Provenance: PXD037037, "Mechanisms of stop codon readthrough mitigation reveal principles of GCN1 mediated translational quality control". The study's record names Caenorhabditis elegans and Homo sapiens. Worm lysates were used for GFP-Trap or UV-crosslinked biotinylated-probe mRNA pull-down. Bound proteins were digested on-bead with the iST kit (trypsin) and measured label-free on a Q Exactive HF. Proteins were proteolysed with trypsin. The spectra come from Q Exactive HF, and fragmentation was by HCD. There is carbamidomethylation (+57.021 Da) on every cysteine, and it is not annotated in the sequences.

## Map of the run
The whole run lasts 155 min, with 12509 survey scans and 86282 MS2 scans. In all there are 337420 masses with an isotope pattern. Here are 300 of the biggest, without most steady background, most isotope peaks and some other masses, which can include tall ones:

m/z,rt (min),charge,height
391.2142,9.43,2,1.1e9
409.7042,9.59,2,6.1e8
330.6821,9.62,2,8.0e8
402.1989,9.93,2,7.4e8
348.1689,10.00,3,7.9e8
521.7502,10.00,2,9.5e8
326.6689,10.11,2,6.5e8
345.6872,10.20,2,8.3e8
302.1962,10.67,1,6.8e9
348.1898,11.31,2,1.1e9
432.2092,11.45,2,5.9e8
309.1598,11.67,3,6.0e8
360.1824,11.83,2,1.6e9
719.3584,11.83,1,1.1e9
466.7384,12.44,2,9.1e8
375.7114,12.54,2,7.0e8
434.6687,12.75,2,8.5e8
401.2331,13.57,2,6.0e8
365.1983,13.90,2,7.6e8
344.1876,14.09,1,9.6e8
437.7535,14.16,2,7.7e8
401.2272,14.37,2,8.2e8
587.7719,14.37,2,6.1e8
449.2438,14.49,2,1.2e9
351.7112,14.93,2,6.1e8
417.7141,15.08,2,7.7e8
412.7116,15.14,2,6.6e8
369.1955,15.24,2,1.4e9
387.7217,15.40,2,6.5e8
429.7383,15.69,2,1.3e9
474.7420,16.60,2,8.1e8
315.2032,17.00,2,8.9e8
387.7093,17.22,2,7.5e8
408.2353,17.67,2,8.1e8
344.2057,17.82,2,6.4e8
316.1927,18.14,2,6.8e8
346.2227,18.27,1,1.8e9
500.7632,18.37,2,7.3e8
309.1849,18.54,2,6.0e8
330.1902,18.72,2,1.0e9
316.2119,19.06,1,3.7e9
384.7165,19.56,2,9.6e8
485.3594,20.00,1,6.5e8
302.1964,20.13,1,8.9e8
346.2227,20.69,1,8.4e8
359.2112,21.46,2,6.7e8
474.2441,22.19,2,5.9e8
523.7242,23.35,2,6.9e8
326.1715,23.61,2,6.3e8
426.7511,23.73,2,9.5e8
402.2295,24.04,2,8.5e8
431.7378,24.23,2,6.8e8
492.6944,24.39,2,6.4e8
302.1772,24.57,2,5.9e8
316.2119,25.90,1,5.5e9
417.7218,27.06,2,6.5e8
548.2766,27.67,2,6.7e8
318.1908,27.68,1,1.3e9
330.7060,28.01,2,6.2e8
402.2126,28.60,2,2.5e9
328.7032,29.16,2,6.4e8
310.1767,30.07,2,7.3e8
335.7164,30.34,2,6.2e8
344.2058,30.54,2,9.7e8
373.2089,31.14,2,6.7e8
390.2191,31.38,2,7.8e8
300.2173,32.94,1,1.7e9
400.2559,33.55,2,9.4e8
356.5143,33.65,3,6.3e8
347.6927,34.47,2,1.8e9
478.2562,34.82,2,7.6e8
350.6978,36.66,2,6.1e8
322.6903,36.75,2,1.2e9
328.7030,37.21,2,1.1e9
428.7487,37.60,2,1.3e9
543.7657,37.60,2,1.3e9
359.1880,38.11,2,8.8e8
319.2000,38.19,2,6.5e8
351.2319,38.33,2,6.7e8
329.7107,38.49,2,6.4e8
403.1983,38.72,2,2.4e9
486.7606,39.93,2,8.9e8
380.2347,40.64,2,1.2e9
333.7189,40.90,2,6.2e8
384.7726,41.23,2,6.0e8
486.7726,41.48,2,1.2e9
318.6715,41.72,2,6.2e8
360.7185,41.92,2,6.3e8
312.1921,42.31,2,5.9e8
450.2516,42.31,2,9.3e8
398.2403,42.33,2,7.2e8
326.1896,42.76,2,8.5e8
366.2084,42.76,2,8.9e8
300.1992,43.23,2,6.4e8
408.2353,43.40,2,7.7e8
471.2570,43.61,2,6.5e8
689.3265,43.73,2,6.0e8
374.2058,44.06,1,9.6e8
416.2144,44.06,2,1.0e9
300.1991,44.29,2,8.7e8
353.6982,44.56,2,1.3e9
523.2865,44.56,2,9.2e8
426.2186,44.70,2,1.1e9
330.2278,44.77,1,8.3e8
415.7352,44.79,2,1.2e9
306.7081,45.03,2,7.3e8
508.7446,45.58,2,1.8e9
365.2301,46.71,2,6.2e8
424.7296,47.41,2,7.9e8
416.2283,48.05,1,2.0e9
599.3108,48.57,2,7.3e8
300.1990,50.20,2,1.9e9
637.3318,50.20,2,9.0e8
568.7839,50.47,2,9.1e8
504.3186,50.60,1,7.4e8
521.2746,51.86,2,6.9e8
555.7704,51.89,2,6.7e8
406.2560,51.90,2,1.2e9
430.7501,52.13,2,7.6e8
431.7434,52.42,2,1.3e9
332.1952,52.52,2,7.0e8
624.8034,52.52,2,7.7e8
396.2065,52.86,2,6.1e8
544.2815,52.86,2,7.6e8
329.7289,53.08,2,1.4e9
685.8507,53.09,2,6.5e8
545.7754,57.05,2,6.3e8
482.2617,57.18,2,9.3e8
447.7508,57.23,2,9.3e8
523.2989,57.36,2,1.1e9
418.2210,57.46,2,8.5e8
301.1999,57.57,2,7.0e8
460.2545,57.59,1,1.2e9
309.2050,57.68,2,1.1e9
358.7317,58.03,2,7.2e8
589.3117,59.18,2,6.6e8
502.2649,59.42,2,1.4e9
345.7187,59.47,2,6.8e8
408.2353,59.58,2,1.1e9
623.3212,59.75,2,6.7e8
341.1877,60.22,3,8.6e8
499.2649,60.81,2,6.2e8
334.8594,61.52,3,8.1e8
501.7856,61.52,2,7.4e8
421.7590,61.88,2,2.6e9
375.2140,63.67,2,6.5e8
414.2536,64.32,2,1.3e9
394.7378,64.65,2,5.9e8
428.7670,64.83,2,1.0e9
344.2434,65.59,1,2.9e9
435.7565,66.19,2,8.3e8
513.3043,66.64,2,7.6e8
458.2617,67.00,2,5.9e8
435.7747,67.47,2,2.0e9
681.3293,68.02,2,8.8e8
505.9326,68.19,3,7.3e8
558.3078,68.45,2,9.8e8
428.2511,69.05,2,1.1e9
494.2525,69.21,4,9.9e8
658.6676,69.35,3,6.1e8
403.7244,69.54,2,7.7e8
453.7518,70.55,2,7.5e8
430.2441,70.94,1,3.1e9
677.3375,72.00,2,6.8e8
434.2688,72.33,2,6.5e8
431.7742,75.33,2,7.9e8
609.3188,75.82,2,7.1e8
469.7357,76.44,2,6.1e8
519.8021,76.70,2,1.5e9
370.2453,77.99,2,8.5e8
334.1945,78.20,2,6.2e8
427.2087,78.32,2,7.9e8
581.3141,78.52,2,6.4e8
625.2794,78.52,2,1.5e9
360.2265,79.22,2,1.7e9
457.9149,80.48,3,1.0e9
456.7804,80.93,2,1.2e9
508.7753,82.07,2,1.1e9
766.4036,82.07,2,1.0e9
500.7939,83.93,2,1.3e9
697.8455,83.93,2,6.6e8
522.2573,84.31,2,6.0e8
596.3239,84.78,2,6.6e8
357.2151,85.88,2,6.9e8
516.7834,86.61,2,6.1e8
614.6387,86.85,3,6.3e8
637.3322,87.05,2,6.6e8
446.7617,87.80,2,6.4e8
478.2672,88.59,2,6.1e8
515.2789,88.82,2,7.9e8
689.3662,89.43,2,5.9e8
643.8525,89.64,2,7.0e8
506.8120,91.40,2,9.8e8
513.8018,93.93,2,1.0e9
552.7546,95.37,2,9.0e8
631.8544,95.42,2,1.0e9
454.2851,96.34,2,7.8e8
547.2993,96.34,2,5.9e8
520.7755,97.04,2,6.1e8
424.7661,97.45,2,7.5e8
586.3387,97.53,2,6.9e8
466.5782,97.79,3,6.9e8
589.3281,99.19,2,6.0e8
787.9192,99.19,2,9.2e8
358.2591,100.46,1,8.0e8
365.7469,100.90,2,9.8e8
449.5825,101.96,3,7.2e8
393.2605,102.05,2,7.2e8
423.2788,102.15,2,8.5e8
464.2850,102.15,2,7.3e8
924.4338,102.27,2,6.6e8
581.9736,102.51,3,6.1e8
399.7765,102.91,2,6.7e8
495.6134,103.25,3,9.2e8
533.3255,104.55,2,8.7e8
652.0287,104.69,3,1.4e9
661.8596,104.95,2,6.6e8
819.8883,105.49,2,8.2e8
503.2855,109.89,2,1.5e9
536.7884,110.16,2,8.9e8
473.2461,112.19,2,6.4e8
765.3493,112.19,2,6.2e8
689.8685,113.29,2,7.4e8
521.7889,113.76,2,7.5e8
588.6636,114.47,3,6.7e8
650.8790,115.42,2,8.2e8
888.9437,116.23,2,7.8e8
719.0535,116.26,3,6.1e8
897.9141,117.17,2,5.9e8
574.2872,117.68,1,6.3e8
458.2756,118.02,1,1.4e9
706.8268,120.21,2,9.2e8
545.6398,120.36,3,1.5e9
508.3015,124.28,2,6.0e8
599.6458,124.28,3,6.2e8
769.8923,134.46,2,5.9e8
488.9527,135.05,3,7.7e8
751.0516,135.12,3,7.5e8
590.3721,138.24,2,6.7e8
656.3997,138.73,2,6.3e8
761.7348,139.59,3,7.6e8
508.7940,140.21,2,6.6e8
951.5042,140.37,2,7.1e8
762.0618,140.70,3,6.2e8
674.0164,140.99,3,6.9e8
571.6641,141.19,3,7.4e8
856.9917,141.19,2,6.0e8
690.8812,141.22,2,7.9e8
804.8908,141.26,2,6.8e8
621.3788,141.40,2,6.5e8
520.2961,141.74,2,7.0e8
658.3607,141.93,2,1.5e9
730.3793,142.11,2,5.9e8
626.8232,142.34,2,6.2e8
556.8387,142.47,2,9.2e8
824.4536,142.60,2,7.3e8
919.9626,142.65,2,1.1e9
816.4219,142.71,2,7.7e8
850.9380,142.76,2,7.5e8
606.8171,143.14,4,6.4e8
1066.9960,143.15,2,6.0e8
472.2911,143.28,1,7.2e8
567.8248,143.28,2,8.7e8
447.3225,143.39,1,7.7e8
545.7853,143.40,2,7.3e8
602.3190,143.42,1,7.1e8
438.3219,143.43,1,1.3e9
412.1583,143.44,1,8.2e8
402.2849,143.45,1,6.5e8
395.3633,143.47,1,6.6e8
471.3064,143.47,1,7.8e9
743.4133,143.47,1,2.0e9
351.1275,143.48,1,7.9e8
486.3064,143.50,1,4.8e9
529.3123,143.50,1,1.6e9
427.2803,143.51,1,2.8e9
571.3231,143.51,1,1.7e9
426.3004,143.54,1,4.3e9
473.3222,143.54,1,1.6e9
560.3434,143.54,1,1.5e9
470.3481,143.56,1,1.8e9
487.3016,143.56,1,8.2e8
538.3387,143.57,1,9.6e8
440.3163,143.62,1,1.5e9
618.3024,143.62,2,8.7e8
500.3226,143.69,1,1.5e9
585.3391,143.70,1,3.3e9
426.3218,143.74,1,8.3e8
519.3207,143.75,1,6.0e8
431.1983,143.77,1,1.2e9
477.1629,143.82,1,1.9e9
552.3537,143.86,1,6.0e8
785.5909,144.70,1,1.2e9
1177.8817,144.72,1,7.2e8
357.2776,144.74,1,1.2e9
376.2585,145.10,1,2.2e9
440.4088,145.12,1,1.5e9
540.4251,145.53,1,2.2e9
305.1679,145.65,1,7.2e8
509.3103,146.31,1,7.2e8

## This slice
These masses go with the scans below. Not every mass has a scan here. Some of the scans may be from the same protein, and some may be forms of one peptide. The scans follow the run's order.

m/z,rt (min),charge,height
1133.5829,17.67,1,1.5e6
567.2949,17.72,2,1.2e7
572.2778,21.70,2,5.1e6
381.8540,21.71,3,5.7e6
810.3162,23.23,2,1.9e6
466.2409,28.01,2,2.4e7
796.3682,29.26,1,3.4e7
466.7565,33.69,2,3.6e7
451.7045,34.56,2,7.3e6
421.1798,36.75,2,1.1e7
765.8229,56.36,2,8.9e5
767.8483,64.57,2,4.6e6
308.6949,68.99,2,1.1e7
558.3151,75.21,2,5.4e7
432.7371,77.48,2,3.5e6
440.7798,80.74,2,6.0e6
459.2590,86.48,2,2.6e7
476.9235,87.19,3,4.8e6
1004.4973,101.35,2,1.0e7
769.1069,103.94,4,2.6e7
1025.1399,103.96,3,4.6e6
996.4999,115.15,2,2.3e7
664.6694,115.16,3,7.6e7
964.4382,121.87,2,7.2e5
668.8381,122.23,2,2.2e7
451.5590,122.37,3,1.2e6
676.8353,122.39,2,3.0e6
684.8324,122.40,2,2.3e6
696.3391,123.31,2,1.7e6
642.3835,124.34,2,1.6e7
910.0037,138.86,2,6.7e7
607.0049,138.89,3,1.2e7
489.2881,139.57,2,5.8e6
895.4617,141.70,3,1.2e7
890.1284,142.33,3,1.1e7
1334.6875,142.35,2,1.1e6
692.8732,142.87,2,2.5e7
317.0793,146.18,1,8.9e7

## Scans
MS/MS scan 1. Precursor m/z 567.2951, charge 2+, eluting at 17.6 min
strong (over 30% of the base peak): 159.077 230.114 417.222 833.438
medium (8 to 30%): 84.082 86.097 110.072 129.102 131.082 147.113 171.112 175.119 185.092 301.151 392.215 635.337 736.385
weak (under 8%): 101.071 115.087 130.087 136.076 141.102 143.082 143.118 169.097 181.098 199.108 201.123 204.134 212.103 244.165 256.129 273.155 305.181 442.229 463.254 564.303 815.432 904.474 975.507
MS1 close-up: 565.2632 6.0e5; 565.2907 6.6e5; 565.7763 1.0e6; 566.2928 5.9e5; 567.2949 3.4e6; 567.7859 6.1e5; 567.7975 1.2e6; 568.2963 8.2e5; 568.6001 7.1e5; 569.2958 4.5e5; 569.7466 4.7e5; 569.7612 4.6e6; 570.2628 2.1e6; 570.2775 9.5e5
Matches:
1. SAAAPTATASTGK [almost certain]
Explained peaks:
mz,ion
84.082,K-NH3 immonium
115.087,internal-AA-CO
129.102,y(1)-H2O
130.087,y(1)-NH3
131.082,a(2)
141.102,internal-AP-CO
143.082,internal-AA
147.113,y(1)
159.077,b(2)
169.097,internal-AP
171.112,internal-PT-CO
181.098,internal-PT-H2O
199.108,internal-PT
204.134,y(2)
212.103,b(3)-H2O
230.114,b(3)
273.155,a(4)
301.151,b(4)
305.181,y(3)
392.215,y(4)
417.222,y(9)++
442.229,internal-PTATA
463.254,y(5)
564.303,y(6)
635.337,y(7)
736.385,y(8)
815.432,y(9)-H2O
833.438,y(9)
904.474,y(10)
975.507,y(11)

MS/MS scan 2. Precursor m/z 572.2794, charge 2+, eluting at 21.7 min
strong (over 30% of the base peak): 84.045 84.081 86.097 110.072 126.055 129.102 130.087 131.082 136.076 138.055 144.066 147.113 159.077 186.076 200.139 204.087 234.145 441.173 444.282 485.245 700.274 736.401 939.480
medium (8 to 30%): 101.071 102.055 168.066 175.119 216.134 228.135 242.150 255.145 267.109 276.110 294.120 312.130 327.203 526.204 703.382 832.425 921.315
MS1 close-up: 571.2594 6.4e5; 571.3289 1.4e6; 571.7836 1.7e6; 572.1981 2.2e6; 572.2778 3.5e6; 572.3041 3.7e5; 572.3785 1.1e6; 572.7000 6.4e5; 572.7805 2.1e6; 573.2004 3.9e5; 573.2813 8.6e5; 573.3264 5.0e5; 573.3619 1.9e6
Matches:
1. SSHEMQPLSK [almost certain]
Explained peaks:
mz,ion
84.045,E-H2O immonium
84.081,K-NH3 immonium
86.097,L/I immonium
101.071,Q immonium
102.055,E immonium
110.072,H immonium
129.102,y(1)-H2O
130.087,y(1)-NH3
147.113,y(1)
216.134,y(2)-H2O
234.145,y(2)
294.120,b(3)-H2O
312.130,b(3)
441.173,b(4)
444.282,y(4)
485.245,y(8)++
700.274,b(6)
703.382,y(6)
832.425,y(7)

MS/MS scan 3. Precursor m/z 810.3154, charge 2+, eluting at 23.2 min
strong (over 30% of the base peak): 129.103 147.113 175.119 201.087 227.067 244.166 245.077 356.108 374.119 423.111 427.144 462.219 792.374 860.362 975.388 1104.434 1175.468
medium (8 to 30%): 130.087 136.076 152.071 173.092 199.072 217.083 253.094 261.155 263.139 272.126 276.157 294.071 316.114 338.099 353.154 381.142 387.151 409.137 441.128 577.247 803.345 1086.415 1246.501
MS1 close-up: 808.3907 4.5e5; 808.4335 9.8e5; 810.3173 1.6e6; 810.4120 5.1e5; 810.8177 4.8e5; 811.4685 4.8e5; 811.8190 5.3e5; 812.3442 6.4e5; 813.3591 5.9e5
Matches:
1. EDEAAEDGPEDGEEK [almost certain]
Explained peaks:
mz,ion
129.103,y(1)-H2O
130.087,y(1)-NH3
147.113,y(1)
173.092,internal-EA-CO
201.087,internal-EA
217.083,a(2)
227.067,b(2)-H2O
245.077,b(2)
272.126,internal-EAA
276.157,y(2)
316.114,internal-DEA
356.108,b(3)-H2O
374.119,b(3)
387.151,internal-DEAA
427.144,b(4)-H2O
462.219,y(4)
577.247,y(5)
803.345,y(7)
860.362,y(8)
975.388,y(9)
1086.415,y(10)-H2O
1104.434,y(10)
1175.468,y(11)
1246.501,y(12)

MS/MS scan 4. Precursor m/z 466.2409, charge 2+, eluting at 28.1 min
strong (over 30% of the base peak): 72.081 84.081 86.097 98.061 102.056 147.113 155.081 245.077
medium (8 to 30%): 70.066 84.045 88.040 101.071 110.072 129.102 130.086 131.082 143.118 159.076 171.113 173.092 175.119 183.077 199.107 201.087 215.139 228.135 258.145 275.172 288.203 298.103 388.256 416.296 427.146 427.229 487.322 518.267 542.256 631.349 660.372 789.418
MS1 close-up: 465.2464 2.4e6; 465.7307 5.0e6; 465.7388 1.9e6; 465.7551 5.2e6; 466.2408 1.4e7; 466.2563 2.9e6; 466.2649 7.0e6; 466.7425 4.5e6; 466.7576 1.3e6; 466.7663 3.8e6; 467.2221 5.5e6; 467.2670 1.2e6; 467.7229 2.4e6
Matches:
1. EADEVLQK [almost certain]
Explained peaks:
mz,ion
72.081,V immonium
84.045,E-H2O immonium
84.081,K-NH3 immonium
86.097,L/I immonium
88.040,D immonium
101.071,Q immonium
102.056,a(1)
129.102,y(1)-H2O
130.086,y(1)-NH3
147.113,y(1)
173.092,a(2)
183.077,b(2)-H2O
201.087,b(2)
245.077,internal-DE
258.145,y(2)-NH3
275.172,y(2)
298.103,b(3)-H2O
388.256,y(3)
427.146,b(4)-H2O
487.322,y(4)

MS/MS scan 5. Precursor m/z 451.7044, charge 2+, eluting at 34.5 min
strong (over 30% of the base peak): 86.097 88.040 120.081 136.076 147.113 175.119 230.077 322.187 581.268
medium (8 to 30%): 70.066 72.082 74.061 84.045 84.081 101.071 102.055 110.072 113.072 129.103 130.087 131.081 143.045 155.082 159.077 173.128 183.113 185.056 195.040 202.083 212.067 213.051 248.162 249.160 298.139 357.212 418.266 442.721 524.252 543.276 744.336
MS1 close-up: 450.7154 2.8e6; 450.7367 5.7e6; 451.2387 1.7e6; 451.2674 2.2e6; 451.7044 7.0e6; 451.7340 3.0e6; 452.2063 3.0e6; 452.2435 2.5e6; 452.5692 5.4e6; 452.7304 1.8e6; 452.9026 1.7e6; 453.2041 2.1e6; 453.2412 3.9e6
Matches:
1. GTYGSDFR [highly likely]
Explained peaks:
mz,ion
74.061,T immonium
88.040,D immonium
120.081,F immonium
131.081,a(2)
136.076,Y immonium
159.077,b(2)
175.119,y(1)
322.187,y(2)
524.252,y(4)
581.268,y(5)
744.336,y(6)

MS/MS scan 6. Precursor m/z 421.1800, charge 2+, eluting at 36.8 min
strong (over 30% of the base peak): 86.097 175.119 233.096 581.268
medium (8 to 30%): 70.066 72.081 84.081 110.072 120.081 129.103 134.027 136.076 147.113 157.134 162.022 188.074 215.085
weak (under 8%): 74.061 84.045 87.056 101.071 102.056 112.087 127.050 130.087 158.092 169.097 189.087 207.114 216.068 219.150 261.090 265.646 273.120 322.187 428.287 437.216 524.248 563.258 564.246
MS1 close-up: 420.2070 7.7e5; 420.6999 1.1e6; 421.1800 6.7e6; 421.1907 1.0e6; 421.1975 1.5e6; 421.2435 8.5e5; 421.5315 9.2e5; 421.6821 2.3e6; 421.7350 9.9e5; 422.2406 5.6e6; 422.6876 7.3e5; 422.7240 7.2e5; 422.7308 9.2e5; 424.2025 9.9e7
Matches:
1. (ac)-MSGSFDR [more likely than not]
Explained peaks:
mz,ion
112.087,R-NH3 immonium
120.081,F immonium
158.092,y(1)-NH3
175.119,y(1)
233.096,a(2)
261.090,b(2)
273.120,y(2)-NH3
437.216,y(3)
524.248,y(4)
563.258,y(5)-H2O
564.246,y(5)-NH3
581.268,y(5)

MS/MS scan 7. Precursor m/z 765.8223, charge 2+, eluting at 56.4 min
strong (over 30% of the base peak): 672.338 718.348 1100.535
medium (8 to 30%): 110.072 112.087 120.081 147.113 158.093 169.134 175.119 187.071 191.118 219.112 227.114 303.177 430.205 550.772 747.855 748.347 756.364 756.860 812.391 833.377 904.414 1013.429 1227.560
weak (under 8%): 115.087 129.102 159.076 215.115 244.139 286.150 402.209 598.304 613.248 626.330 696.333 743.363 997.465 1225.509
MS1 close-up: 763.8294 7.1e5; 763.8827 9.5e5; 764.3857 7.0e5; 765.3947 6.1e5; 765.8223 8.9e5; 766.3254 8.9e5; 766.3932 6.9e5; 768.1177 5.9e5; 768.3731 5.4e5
Matches:
1. AFSPDDSDAGYETR [highly likely]
Explained peaks:
mz,ion
112.087,R-NH3 immonium
120.081,F immonium
158.093,y(1)-NH3
175.119,y(1)
191.118,a(2)
219.112,b(2)
613.248,y(11)++
696.333,y(6)
1013.429,y(9)
1225.509,y(11)

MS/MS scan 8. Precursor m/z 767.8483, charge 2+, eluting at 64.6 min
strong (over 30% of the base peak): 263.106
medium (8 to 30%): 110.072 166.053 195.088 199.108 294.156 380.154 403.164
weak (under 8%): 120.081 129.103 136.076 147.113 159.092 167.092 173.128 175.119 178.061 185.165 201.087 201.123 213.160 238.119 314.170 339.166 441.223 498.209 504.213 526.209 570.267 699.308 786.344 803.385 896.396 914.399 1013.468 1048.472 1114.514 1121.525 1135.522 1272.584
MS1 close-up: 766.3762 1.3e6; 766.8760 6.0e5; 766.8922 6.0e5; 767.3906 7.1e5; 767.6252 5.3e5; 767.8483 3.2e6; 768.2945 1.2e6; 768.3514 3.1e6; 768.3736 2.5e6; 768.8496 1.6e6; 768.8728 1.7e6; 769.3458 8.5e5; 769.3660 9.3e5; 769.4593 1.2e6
Matches:
1. GHVFEESQVTGTPM(ox) [almost certain]
Explained peaks:
mz,ion
110.072,H immonium
120.081,F immonium
166.053,y(1)
167.092,a(2)
173.128,internal-VT-CO
195.088,b(2)
199.108,y(2)-CH4SO
201.123,internal-VT
263.106,y(2)
294.156,b(3)
403.164,y(4)-H2O
441.223,b(4)
504.213,y(5)-H2O
570.267,b(5)
699.308,b(6)
786.344,b(7)
896.396,b(8)-H2O
914.399,b(8)
1013.468,b(9)
1114.514,b(10)
1272.584,b(12)

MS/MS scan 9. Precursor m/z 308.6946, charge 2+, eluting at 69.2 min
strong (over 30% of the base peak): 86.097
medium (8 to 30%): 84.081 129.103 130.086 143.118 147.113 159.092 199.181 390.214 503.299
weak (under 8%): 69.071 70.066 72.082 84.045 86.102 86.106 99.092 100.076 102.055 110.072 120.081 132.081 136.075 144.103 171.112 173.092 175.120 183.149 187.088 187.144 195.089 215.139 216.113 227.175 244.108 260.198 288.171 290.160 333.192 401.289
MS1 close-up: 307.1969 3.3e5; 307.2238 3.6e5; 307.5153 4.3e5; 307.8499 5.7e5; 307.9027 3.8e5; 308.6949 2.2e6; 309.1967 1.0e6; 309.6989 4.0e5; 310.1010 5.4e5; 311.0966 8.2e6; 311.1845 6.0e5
Matches: none found

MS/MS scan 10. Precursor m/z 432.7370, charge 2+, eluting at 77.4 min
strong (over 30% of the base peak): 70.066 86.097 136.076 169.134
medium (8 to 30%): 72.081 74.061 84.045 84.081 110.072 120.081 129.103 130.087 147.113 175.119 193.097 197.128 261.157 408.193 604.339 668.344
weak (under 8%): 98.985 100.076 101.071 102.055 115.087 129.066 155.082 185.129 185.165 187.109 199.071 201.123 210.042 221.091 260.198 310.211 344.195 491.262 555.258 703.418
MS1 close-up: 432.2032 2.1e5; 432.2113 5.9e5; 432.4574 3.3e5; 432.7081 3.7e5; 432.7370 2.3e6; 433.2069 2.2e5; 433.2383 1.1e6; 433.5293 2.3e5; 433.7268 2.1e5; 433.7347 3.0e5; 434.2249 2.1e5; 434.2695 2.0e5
Matches:
1. PVLFM(ox)NK [almost certain]
Explained peaks:
mz,ion
70.066,P immonium
72.081,V immonium
84.081,K-NH3 immonium
86.097,L/I immonium
120.081,F immonium
129.103,y(1)-H2O
130.087,y(1)-NH3
147.113,y(1)
169.134,a(2)
197.128,b(2)
261.157,y(2)
310.211,b(3)
344.195,y(3)-CH4SO
408.193,y(3)
491.262,y(4)-CH4SO
555.258,y(4)
668.344,y(5)

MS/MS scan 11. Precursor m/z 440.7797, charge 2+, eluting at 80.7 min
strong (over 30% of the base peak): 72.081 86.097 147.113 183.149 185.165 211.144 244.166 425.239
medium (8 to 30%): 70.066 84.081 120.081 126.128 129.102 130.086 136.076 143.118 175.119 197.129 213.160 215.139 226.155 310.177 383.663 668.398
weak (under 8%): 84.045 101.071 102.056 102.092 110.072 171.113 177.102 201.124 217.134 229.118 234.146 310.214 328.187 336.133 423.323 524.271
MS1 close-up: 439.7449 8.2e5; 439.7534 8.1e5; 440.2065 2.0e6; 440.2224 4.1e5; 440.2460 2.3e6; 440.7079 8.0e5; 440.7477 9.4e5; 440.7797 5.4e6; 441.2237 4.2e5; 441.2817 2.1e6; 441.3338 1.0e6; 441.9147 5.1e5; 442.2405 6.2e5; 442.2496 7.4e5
Matches:
1. VIPIVDPK [highly likely]
Explained peaks:
mz,ion
70.066,P immonium
72.081,V immonium
84.081,K-NH3 immonium
86.097,L/I immonium
129.102,y(1)-H2O
130.086,y(1)-NH3
147.113,y(1)
183.149,internal-IP-CO
185.165,a(2)
211.144,internal-IP
213.160,b(2)
226.155,y(2)-H2O
244.166,y(2)
310.214,b(3)
328.187,internal-IVD
425.239,internal-PIVD
668.398,y(6)

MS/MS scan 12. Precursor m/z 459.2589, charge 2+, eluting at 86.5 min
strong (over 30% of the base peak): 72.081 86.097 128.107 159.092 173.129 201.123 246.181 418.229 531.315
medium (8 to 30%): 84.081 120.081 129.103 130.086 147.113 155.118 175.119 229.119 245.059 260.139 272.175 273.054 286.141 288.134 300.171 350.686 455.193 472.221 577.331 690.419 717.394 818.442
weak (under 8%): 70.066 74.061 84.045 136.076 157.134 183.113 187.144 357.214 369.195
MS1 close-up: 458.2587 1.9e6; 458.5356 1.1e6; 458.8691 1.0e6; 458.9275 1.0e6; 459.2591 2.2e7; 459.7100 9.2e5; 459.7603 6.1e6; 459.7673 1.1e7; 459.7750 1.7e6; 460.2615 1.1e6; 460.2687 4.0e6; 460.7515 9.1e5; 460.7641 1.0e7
Matches:
1. VTWLGDVK [almost certain]
Explained peaks:
mz,ion
72.081,V immonium
74.061,T immonium
84.081,K-NH3 immonium
86.097,L/I immonium
129.103,y(1)-H2O
130.086,y(1)-NH3
147.113,y(1)
159.092,W immonium
173.129,a(2)
183.113,b(2)-H2O
201.123,b(2)
246.181,y(2)
260.139,internal-TW-CO
272.175,internal-WL-CO
286.141,internal-LGD
288.134,internal-TW
300.171,internal-WL
350.686,y(6)-NH3++
369.195,b(3)-H2O
418.229,y(4)
472.221,internal-WLGD
531.315,y(5)
717.394,y(6)
818.442,y(7)

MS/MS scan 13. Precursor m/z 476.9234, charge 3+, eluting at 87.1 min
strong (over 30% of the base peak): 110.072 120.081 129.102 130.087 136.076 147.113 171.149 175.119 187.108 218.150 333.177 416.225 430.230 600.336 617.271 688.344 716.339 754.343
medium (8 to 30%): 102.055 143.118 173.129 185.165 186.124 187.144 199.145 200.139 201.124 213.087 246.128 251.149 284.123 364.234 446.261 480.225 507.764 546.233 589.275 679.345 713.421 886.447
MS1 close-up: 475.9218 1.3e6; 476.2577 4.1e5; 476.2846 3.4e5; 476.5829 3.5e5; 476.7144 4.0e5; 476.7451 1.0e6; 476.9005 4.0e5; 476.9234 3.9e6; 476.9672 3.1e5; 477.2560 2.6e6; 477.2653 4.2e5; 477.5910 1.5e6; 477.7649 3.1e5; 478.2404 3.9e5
Matches: unidentified

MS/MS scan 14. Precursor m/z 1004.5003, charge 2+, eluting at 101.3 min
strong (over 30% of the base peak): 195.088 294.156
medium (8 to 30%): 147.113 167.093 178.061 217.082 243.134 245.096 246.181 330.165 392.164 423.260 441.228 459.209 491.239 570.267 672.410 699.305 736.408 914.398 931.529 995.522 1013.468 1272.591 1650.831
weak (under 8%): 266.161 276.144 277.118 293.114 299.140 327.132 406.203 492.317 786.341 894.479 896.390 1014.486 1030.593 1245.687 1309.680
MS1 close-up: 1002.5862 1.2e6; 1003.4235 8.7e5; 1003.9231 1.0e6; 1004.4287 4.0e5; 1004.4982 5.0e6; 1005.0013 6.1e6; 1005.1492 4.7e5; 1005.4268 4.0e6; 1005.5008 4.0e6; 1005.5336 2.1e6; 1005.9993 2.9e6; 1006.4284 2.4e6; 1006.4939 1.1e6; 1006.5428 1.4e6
Compared with scan 8, the neutral mass is about 473.30 Da heavier. The peaks in common include that scan's b(3), b(4), b(5), b(6), b(7), b(8), b(9) and b(12). Moved by the same mass: scan 8's y(2) to 736.408 (y(6) here).
Matches:
1. GHVFEESQVTGTPM(ox)FVVK [almost certain]
Explained peaks:
mz,ion
147.113,y(1)
167.093,a(2)
195.088,b(2)
217.082,internal-ES
245.096,internal-PM(ox)
246.181,y(2)
266.161,a(3)
276.144,b(3)-H2O
277.118,internal-FE
294.156,b(3)
392.164,internal-PM(ox)F
441.228,b(4)
492.317,y(4)
570.267,b(5)
672.410,y(6)-CH4SO
699.305,b(6)
736.408,y(6)
786.341,b(7)
894.479,y(8)
896.390,b(8)-H2O
914.398,b(8)
931.529,y(9)-CH4SO
995.522,y(9)
1013.468,b(9)
1030.593,y(10)-CH4SO
1245.687,y(12)-CH4SO
1272.591,b(12)
1309.680,y(12)
1650.831,y(15)-CH4SO

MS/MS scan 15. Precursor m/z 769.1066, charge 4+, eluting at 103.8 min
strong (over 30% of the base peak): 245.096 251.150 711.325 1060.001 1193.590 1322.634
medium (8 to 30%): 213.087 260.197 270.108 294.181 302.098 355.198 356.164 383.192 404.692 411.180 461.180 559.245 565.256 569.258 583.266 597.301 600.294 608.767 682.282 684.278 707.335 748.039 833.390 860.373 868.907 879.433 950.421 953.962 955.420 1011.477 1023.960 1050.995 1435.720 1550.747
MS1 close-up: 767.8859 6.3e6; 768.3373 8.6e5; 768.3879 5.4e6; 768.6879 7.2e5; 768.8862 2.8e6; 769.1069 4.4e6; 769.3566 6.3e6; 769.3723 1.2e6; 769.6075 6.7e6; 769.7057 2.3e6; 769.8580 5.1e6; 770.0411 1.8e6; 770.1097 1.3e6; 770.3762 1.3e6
Matches:
1. LHCTAQPM(ox)PDGLADDIEGGTVNARDEFK [almost certain]
Explained peaks:
mz,ion
213.087,internal-PD
245.096,internal-PM(ox)
251.150,b(2)
270.108,internal-PDG
294.181,y(2)
302.098,internal-ADD
356.164,b(6)++
383.192,internal-PDGL
404.692,b(7)++
411.180,b(3)
461.180,internal-CTAQ
565.256,b(5)-H2O
569.258,internal-PDGLAD
583.266,b(5)
597.301,y(11)++
711.325,b(6)
833.390,y(15)++
868.907,y(16)++
879.433,y(7)
953.962,y(18)++
955.420,b(8)
1011.477,y(19)++
1050.995,y(20)-H2O++
1060.001,y(20)++
1193.590,y(11)
1322.634,y(12)
1435.720,y(13)
1550.747,y(14)

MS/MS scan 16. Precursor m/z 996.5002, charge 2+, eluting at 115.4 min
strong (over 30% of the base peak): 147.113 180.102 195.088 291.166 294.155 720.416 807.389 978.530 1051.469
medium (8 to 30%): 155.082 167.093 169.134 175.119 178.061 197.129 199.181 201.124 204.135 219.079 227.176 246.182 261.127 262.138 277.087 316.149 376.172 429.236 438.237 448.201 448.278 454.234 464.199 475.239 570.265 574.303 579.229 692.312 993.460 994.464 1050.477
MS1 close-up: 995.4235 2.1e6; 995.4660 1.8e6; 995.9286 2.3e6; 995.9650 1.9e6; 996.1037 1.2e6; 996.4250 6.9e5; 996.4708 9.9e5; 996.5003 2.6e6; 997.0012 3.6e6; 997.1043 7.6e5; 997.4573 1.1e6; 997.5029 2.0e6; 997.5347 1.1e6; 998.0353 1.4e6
Relative to scan 14, the neutral mass is about 16.00 Da lighter. The peaks in common include scan 14's b(2), b(3), b(5), y(1) and y(2). Shifted by that mass: that scan's y(6) to 720.416.
Matches:
1. GHVFEESQVTGTPMFVVK [highly likely]
Explained peaks:
mz,ion
147.113,y(1)
167.093,a(2)
195.088,b(2)
246.182,y(2)
294.155,b(3)
376.172,internal-PMF
475.239,internal-PMFV
570.265,b(5)
574.303,internal-PMFVV
720.416,y(6)
Probable co-eluting peptide: LM(ox)ESDNSFGPGFLDSDDK [z=2] - b(2) 261.127, y(2) 262.138, y(4) 464.199, y(5) 579.229, y(6) 692.312, y(10) 1050.477

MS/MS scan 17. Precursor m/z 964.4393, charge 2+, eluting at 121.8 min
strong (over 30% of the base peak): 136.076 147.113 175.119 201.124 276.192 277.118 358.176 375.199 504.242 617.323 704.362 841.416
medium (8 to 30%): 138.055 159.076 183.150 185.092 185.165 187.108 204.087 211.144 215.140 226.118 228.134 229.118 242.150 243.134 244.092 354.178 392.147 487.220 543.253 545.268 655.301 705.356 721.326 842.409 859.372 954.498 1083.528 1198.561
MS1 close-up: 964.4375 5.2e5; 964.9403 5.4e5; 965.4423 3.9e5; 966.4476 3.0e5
Matches:
1. (pyro)-QVFEDQDELHSLEAER [almost certain]
Explained peaks:
mz,ion
175.119,y(1)
201.124,internal-SL
215.140,internal-EL-CO
243.134,internal-EL
244.092,internal-DQ
277.118,internal-FE
358.176,b(3)
375.199,y(3)
392.147,internal-FED
487.220,b(4)
504.242,y(4)
617.323,y(5)
655.301,y(11)-NH3++
704.362,y(6)
721.326,y(12)++
841.416,y(7)
859.372,y(14)++
954.498,y(8)
1083.528,y(9)
1198.561,y(10)

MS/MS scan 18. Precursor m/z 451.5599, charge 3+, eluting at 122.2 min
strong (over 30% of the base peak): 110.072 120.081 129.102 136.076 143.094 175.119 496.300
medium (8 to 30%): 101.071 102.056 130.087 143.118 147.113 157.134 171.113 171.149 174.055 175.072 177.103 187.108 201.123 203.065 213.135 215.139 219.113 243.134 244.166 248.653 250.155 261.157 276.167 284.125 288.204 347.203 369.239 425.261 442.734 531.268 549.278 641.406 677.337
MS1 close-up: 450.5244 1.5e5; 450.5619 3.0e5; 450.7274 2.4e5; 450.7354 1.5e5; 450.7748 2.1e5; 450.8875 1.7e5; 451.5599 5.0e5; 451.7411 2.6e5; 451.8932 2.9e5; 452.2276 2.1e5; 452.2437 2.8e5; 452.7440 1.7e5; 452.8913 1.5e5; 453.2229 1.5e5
Matches:
1. DSVVAGFQW(ox)ATR [highly likely]
Explained peaks:
mz,ion
101.071,Q immonium
120.081,F immonium
175.072,a(2)
175.119,y(1)
203.065,b(2)
276.167,y(2)
284.125,b(3)-H2O
347.203,y(3)
531.268,y(4)-H2O
549.278,y(4)
677.337,y(5)

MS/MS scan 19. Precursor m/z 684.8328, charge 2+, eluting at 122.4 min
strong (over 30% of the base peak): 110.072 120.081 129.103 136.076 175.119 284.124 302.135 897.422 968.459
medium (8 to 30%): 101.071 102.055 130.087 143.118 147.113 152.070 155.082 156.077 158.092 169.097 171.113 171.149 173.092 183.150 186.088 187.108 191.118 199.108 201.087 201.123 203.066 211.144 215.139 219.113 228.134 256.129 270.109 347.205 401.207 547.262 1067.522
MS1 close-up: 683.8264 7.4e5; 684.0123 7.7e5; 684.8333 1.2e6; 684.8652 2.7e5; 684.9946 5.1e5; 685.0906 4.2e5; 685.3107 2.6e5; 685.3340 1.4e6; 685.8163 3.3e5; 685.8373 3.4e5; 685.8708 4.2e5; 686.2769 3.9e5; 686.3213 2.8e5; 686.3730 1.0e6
Compared with scan 18, the neutral mass is about 15.99 Da heavier. Recurring here: scan 18's b(2), y(1) and y(3).
Matches:
1. DSVVAGFQW(diox)ATR [highly likely]
Explained peaks:
mz,ion
101.071,Q immonium
120.081,F immonium
143.118,internal-VA-CO
155.082,internal-AT-H2O
158.092,y(1)-NH3
169.097,internal-SV-H2O
171.113,internal-VA
173.092,internal-AT
175.119,y(1)
187.108,internal-SV
203.066,b(2)
228.134,internal-VAG
284.124,b(3)-H2O
302.135,b(3)
347.205,y(3)
401.207,b(4)
547.262,y(4)-H2O
897.422,y(7)
968.459,y(8)
1067.522,y(9)

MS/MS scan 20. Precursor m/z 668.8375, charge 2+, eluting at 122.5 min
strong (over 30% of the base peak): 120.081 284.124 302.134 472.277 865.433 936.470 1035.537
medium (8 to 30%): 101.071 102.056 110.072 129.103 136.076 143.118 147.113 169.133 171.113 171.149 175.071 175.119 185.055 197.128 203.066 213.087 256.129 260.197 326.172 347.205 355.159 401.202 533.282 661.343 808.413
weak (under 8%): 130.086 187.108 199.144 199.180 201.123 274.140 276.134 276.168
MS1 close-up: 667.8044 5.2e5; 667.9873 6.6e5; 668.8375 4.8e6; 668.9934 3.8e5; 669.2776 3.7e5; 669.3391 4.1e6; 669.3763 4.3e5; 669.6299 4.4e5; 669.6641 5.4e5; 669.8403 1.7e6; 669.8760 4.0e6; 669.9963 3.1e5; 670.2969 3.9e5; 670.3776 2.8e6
Against scan 18, this peptide measures about 16.00 Da lighter. The peaks in common include scan 18's b(2), y(1), y(2) and y(3). Moved by the same mass: that scan's y(4) to 533.282, y(5) to 661.343.
Matches:
1. DSVVAGFQWATR [almost certain]
Explained peaks:
mz,ion
101.071,Q immonium
120.081,F immonium
143.118,internal-VA-CO
171.113,internal-VA
171.149,internal-VV-CO
175.071,a(2)
175.119,y(1)
185.055,b(2)-H2O
187.108,internal-SV
199.144,internal-VV
203.066,b(2)
274.140,a(3)
276.134,internal-FQ
276.168,y(2)
284.124,b(3)-H2O
302.134,b(3)
347.205,y(3)
401.202,b(4)
533.282,y(4)
661.343,y(5)
808.413,y(6)
865.433,y(7)
936.470,y(8)
1035.537,y(9)

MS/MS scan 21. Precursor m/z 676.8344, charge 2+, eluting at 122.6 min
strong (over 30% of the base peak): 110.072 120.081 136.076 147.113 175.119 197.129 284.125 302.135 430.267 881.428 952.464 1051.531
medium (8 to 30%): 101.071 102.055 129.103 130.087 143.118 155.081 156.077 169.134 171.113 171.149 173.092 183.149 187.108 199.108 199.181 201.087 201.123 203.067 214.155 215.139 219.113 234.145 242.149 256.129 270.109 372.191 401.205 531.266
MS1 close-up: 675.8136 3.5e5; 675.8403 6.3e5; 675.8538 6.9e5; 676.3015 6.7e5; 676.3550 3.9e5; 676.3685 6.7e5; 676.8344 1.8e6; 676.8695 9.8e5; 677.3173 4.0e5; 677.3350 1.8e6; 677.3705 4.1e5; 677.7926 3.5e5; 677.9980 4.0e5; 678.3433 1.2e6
Matches:
1. DSVVAGFQW(ox)ATR [less likely]
Explained peaks:
mz,ion
101.071,Q immonium
120.081,F immonium
143.118,internal-VA-CO
155.081,internal-AT-H2O
171.113,internal-VA
173.092,internal-AT
175.119,y(1)
187.108,internal-SV
203.067,b(2)
284.125,b(3)-H2O
302.135,b(3)
401.205,b(4)
531.266,y(4)-H2O
881.428,y(7)
952.464,y(8)
1051.531,y(9)

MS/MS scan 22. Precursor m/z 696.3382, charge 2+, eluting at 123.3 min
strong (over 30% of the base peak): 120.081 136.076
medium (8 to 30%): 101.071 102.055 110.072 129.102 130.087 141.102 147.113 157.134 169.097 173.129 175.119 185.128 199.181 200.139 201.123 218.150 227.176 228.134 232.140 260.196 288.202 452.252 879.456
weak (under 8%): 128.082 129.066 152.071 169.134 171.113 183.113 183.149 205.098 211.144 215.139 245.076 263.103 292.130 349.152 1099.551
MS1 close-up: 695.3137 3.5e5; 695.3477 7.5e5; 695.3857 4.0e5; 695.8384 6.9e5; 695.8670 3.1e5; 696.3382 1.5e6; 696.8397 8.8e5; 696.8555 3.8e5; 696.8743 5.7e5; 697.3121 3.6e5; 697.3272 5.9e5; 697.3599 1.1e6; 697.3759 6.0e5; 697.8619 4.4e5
Matches:
1. SGFGYANLESFAK with an M+1 precursor [almost certain]
Explained peaks:
mz,ion
102.055,E immonium
120.081,F immonium
129.102,y(1)-H2O
130.087,y(1)-NH3
136.076,Y immonium
147.113,y(1)
200.139,y(2)-H2O
201.123,y(2)-NH3
205.098,internal-GF
218.150,y(2)
228.134,internal-NL
292.130,b(3)
349.152,b(4)
452.252,y(4)
879.456,y(8)
1099.551,y(10)

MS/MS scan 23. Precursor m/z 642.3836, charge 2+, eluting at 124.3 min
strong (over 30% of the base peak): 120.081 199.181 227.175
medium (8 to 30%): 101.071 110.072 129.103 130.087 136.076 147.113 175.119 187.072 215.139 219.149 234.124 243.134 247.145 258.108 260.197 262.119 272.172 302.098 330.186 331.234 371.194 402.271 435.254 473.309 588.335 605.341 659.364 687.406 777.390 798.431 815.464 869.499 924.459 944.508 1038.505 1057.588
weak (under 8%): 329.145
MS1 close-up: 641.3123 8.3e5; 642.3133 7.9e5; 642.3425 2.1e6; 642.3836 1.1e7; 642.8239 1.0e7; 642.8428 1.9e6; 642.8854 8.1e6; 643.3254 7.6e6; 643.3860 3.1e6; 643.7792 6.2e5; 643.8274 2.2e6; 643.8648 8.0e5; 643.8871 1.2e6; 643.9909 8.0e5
Matches:
1. LLLEQVDAAALK [almost certain]
Explained peaks:
mz,ion
101.071,Q immonium
129.103,y(1)-H2O
130.087,y(1)-NH3
147.113,y(1)
187.072,internal-DA
199.181,a(2)
215.139,internal-LE-CO
227.175,b(2)
243.134,internal-LE
258.108,internal-EQ
260.197,y(2)
329.145,internal-DAAA
331.234,y(3)
371.194,internal-LEQ
402.271,y(4)
473.309,y(5)
588.335,y(6)
687.406,y(7)
798.431,y(8)-NH3
815.464,y(8)
944.508,y(9)
1057.588,y(10)

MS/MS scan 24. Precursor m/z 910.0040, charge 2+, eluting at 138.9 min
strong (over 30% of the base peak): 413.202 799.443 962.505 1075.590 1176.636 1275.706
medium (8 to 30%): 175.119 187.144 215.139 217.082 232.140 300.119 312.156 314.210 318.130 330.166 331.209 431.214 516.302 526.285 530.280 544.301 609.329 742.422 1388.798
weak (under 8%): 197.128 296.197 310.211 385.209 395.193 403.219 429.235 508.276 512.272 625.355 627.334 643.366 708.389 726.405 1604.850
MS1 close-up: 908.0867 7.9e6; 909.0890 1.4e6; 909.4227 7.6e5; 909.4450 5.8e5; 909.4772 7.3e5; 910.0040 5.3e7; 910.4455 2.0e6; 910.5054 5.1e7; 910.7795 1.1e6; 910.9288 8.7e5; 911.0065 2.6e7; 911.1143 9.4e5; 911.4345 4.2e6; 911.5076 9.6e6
Matches:
1. LTDTLVTLYGPNTVVGR [almost certain]
Explained peaks:
mz,ion
175.119,y(1)
187.144,a(2)
197.128,b(2)-H2O
215.139,b(2)
217.082,internal-TD
232.140,y(2)
296.197,internal-TLV-H2O
300.119,internal-TDT-H2O
312.156,b(3)-H2O
314.210,internal-TLV
318.130,internal-TDT
330.166,b(3)
331.209,y(3)
403.219,a(4)
413.202,b(4)-H2O
429.235,internal-DTLV
431.214,b(4)
516.302,a(5)
526.285,b(5)-H2O
544.301,b(5)
625.355,b(6)-H2O
643.366,b(6)
726.405,b(7)-H2O
742.422,y(7)
799.443,y(8)
962.505,y(9)
1075.590,y(10)
1176.636,y(11)
1275.706,y(12)
1388.798,y(13)
1604.850,y(15)

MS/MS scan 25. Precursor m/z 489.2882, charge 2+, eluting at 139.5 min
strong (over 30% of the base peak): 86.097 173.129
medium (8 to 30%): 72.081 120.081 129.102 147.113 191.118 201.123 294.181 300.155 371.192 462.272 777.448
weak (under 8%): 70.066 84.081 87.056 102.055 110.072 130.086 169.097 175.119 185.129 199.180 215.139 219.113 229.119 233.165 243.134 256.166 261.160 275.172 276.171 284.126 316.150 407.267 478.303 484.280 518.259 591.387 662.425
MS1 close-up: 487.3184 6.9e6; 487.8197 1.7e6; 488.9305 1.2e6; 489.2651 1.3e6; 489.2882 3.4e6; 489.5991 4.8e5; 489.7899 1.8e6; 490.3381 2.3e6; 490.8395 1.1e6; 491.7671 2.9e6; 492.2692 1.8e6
Matches:
1. SLDALAIFK [almost certain]
Explained peaks:
mz,ion
84.081,K-NH3 immonium
86.097,L/I immonium
120.081,F immonium
129.102,y(1)-H2O
130.086,y(1)-NH3
147.113,y(1)
173.129,a(2)
185.129,internal-AL
201.123,b(2)
229.119,internal-LD
233.165,internal-IF-CO
256.166,internal-ALA
261.160,internal-IF
276.171,y(2)-H2O
294.181,y(2)
300.155,internal-LDA
316.150,b(3)
371.192,internal-DALA
407.267,y(3)
478.303,y(4)
591.387,y(5)
662.425,y(6)
777.448,y(7)

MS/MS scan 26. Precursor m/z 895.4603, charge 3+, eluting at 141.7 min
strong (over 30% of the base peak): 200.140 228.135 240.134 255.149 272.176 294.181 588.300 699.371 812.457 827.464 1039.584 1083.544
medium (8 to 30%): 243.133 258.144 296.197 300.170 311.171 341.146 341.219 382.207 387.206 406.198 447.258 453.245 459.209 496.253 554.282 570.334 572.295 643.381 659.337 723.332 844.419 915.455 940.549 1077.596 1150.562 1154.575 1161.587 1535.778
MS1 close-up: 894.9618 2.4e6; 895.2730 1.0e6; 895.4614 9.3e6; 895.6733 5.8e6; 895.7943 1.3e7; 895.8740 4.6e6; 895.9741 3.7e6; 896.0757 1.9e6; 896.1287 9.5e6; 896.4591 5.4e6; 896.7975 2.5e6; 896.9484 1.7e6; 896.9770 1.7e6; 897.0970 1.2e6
Matches:
1. WLPAGDTM(ox)LQM(ox)IAFHLPSPVTAQK [highly likely]
Explained peaks:
mz,ion
258.144,y(2)-NH3
272.176,a(2)
300.170,b(2)
341.146,internal-PAGD
447.258,y(4)
643.381,y(6)
827.464,y(8)
940.549,y(9)
1077.596,y(10)
1161.587,b(21)-NH3++

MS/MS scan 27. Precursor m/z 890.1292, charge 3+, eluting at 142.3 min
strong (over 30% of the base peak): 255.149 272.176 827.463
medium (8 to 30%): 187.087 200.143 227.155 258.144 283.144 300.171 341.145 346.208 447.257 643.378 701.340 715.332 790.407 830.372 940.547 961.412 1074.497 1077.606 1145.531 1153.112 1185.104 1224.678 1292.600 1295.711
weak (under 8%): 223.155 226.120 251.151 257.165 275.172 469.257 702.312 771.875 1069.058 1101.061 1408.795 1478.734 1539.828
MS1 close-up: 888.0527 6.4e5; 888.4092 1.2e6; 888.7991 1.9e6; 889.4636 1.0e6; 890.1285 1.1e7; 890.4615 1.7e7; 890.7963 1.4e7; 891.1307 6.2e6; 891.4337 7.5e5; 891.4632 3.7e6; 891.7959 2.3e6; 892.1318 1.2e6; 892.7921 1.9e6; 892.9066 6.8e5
Relative to scan 26, the neutral mass is about 15.99 Da lighter. Recurring here: that scan's b(2), y(4), y(6), y(8), y(9) and y(10).
Matches:
1. WLPAGDTM(ox)LQMIAFHLPSPVTAQK [highly likely]
2. WLPAGDTMLQM(ox)IAFHLPSPVTAQK [less likely]
Explained peaks for the first candidate:
mz,ion
223.155,internal-HL-CO
226.120,internal-PAG
251.151,internal-HL
258.144,y(2)-NH3
272.176,a(2)
275.172,y(2)
300.171,b(2)
341.145,internal-PAGD
346.208,y(3)
447.257,y(4)
469.257,internal-IAFH
643.378,y(6)
790.407,y(22)+++
827.463,y(8)
940.547,y(9)
1069.058,y(20)-CH4SO++
1077.606,y(10)
1101.061,y(20)++
1153.112,y(22)-CH4SO++
1185.104,y(22)++
1224.678,y(11)
1295.711,y(12)
1408.795,y(13)
1539.828,y(14)

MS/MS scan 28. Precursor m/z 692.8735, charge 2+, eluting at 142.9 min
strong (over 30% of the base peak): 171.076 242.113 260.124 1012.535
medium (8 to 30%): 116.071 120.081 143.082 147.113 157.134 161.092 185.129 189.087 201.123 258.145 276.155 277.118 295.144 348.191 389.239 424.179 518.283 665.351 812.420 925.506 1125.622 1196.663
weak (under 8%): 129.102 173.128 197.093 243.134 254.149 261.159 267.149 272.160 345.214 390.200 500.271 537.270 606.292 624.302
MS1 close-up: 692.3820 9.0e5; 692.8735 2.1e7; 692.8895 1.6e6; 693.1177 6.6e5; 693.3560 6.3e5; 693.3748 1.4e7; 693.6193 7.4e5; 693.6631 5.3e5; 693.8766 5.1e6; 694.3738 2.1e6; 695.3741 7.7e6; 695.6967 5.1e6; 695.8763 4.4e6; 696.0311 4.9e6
Matches:
1. STAISLFFELEK [almost certain]
Explained peaks:
mz,ion
120.081,F immonium
129.102,y(1)-H2O
147.113,y(1)
157.134,internal-AI-CO
161.092,a(2)
171.076,b(2)-H2O
173.128,internal-IS-CO
185.129,internal-AI
189.087,b(2)
201.123,internal-IS
242.113,b(3)-H2O
243.134,internal-EL
254.149,internal-AIS-H2O
258.145,y(2)-H2O
260.124,b(3)
261.159,internal-LF
267.149,internal-FF-CO
272.160,internal-AIS
276.155,y(2)
277.118,internal-FE
295.144,internal-FF
348.191,internal-SLF
389.239,y(3)
390.200,internal-FEL
500.271,y(4)-H2O
518.283,y(4)
537.270,internal-LFFE
665.351,y(5)
812.420,y(6)
925.506,y(7)
1012.535,y(8)
1125.622,y(9)
1196.663,y(10)

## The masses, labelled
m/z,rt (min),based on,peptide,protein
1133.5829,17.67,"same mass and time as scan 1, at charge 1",SAAAPTATASTGK,ears-1
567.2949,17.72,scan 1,SAAAPTATASTGK,ears-1
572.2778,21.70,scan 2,SSHEMQPLSK,Major facilitator superfamily (MFS) profile domain-containing protein (Q9BKR9)
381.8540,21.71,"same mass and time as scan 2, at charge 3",SSHEMQPLSK,Major facilitator superfamily (MFS) profile domain-containing protein (Q9BKR9)
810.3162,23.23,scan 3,EDEAAEDGPEDGEEK,casc-3
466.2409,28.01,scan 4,EADEVLQK,Major facilitator superfamily (MFS) profile domain-containing protein (Q9BKR9)
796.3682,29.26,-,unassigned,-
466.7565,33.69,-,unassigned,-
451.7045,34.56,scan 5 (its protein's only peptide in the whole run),GTYGSDFR,Yip1 domain-containing protein (H2KY99) (rests on one peptide)
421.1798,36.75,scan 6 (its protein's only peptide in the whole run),(ac)-MSGSFDR (uncertain),"DLX3, if the peptide is right (rests on one peptide)"
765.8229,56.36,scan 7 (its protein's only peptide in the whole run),AFSPDDSDAGYETR,ptr-11 (rests on one peptide)
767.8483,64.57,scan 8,GHVFEESQVTGTPM(ox),eef-2
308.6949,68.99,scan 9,unassigned,-
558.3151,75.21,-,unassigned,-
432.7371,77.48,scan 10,PVLFM(ox)NK,eef-2
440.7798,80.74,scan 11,VIPIVDPK,casc-3
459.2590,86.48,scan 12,VTWLGDVK,ears-1
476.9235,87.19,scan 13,unassigned,-
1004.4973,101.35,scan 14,GHVFEESQVTGTPM(ox)FVVK,eef-2
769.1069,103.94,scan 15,LHCTAQPM(ox)PDGLADDIEGGTVNARDEFK,eef-2
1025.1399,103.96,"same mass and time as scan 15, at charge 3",LHCTAQPM(ox)PDGLADDIEGGTVNARDEFK,eef-2
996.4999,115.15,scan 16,GHVFEESQVTGTPMFVVK,eef-2
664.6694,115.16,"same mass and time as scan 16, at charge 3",GHVFEESQVTGTPMFVVK,eef-2
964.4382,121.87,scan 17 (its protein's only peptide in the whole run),(pyro)-QVFEDQDELHSLEAER,bec-1 (rests on one peptide)
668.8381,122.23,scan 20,DSVVAGFQWATR,eef-2
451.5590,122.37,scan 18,DSVVAGFQW(ox)ATR,eef-2
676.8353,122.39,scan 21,DSVVAGFQW(ox)ATR (only a guess),"eef-2, if the peptide is right"
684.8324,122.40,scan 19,DSVVAGFQW(diox)ATR,eef-2
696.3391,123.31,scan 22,SGFGYANLESFAK with an M+1 precursor,lact-9
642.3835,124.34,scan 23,LLLEQVDAAALK,ears-1
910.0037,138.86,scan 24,LTDTLVTLYGPNTVVGR,sod-1
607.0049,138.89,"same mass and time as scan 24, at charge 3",LTDTLVTLYGPNTVVGR,sod-1
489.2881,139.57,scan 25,SLDALAIFK,lact-9
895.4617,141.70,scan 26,WLPAGDTM(ox)LQM(ox)IAFHLPSPVTAQK,eef-2
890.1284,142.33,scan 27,WLPAGDTM(ox)LQMIAFHLPSPVTAQK (site uncertain),eef-2
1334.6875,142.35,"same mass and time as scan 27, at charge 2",WLPAGDTM(ox)LQMIAFHLPSPVTAQK (site uncertain),eef-2
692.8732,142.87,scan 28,STAISLFFELEK,eef-2
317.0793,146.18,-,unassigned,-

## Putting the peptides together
- Scans 1, 12 and 23: 3 peptides of glutamate--tRNA ligase (ears-1, Q23315). These scans cover residues 162-174, 548-559 and 604-611 of its 1149 residues.
- Scans 2 and 4: 2 peptides of Major facilitator superfamily (MFS) profile domain-containing protein (CELE_Y82E9BR.16, Q9BKR9). These scans cover residues 311-318 and 560-569 of its 575 residues.
- Scans 3 and 11: 2 peptides of Protein CASC3 (casc-3, G5EDE4). These scans cover residues 64-78 and 574-581 of its 584 residues.
- Scans 8, 10, 14, 15, 16, 18, 19, 20, 26, 27 and 28: 7 peptides of Elongation factor 2 (eef-2, P29691). These scans cover residues 72-83, 165-171, 337-360, 596-623, 671-682 and 762-779 of its 852 residues. Scan 21 may belong here too.
- Scans 22 and 25: 2 peptides of Beta-lactamase-related domain-containing protein (lact-9, O62481). These scans cover residues 72-84 and 186-194 of its 407 residues.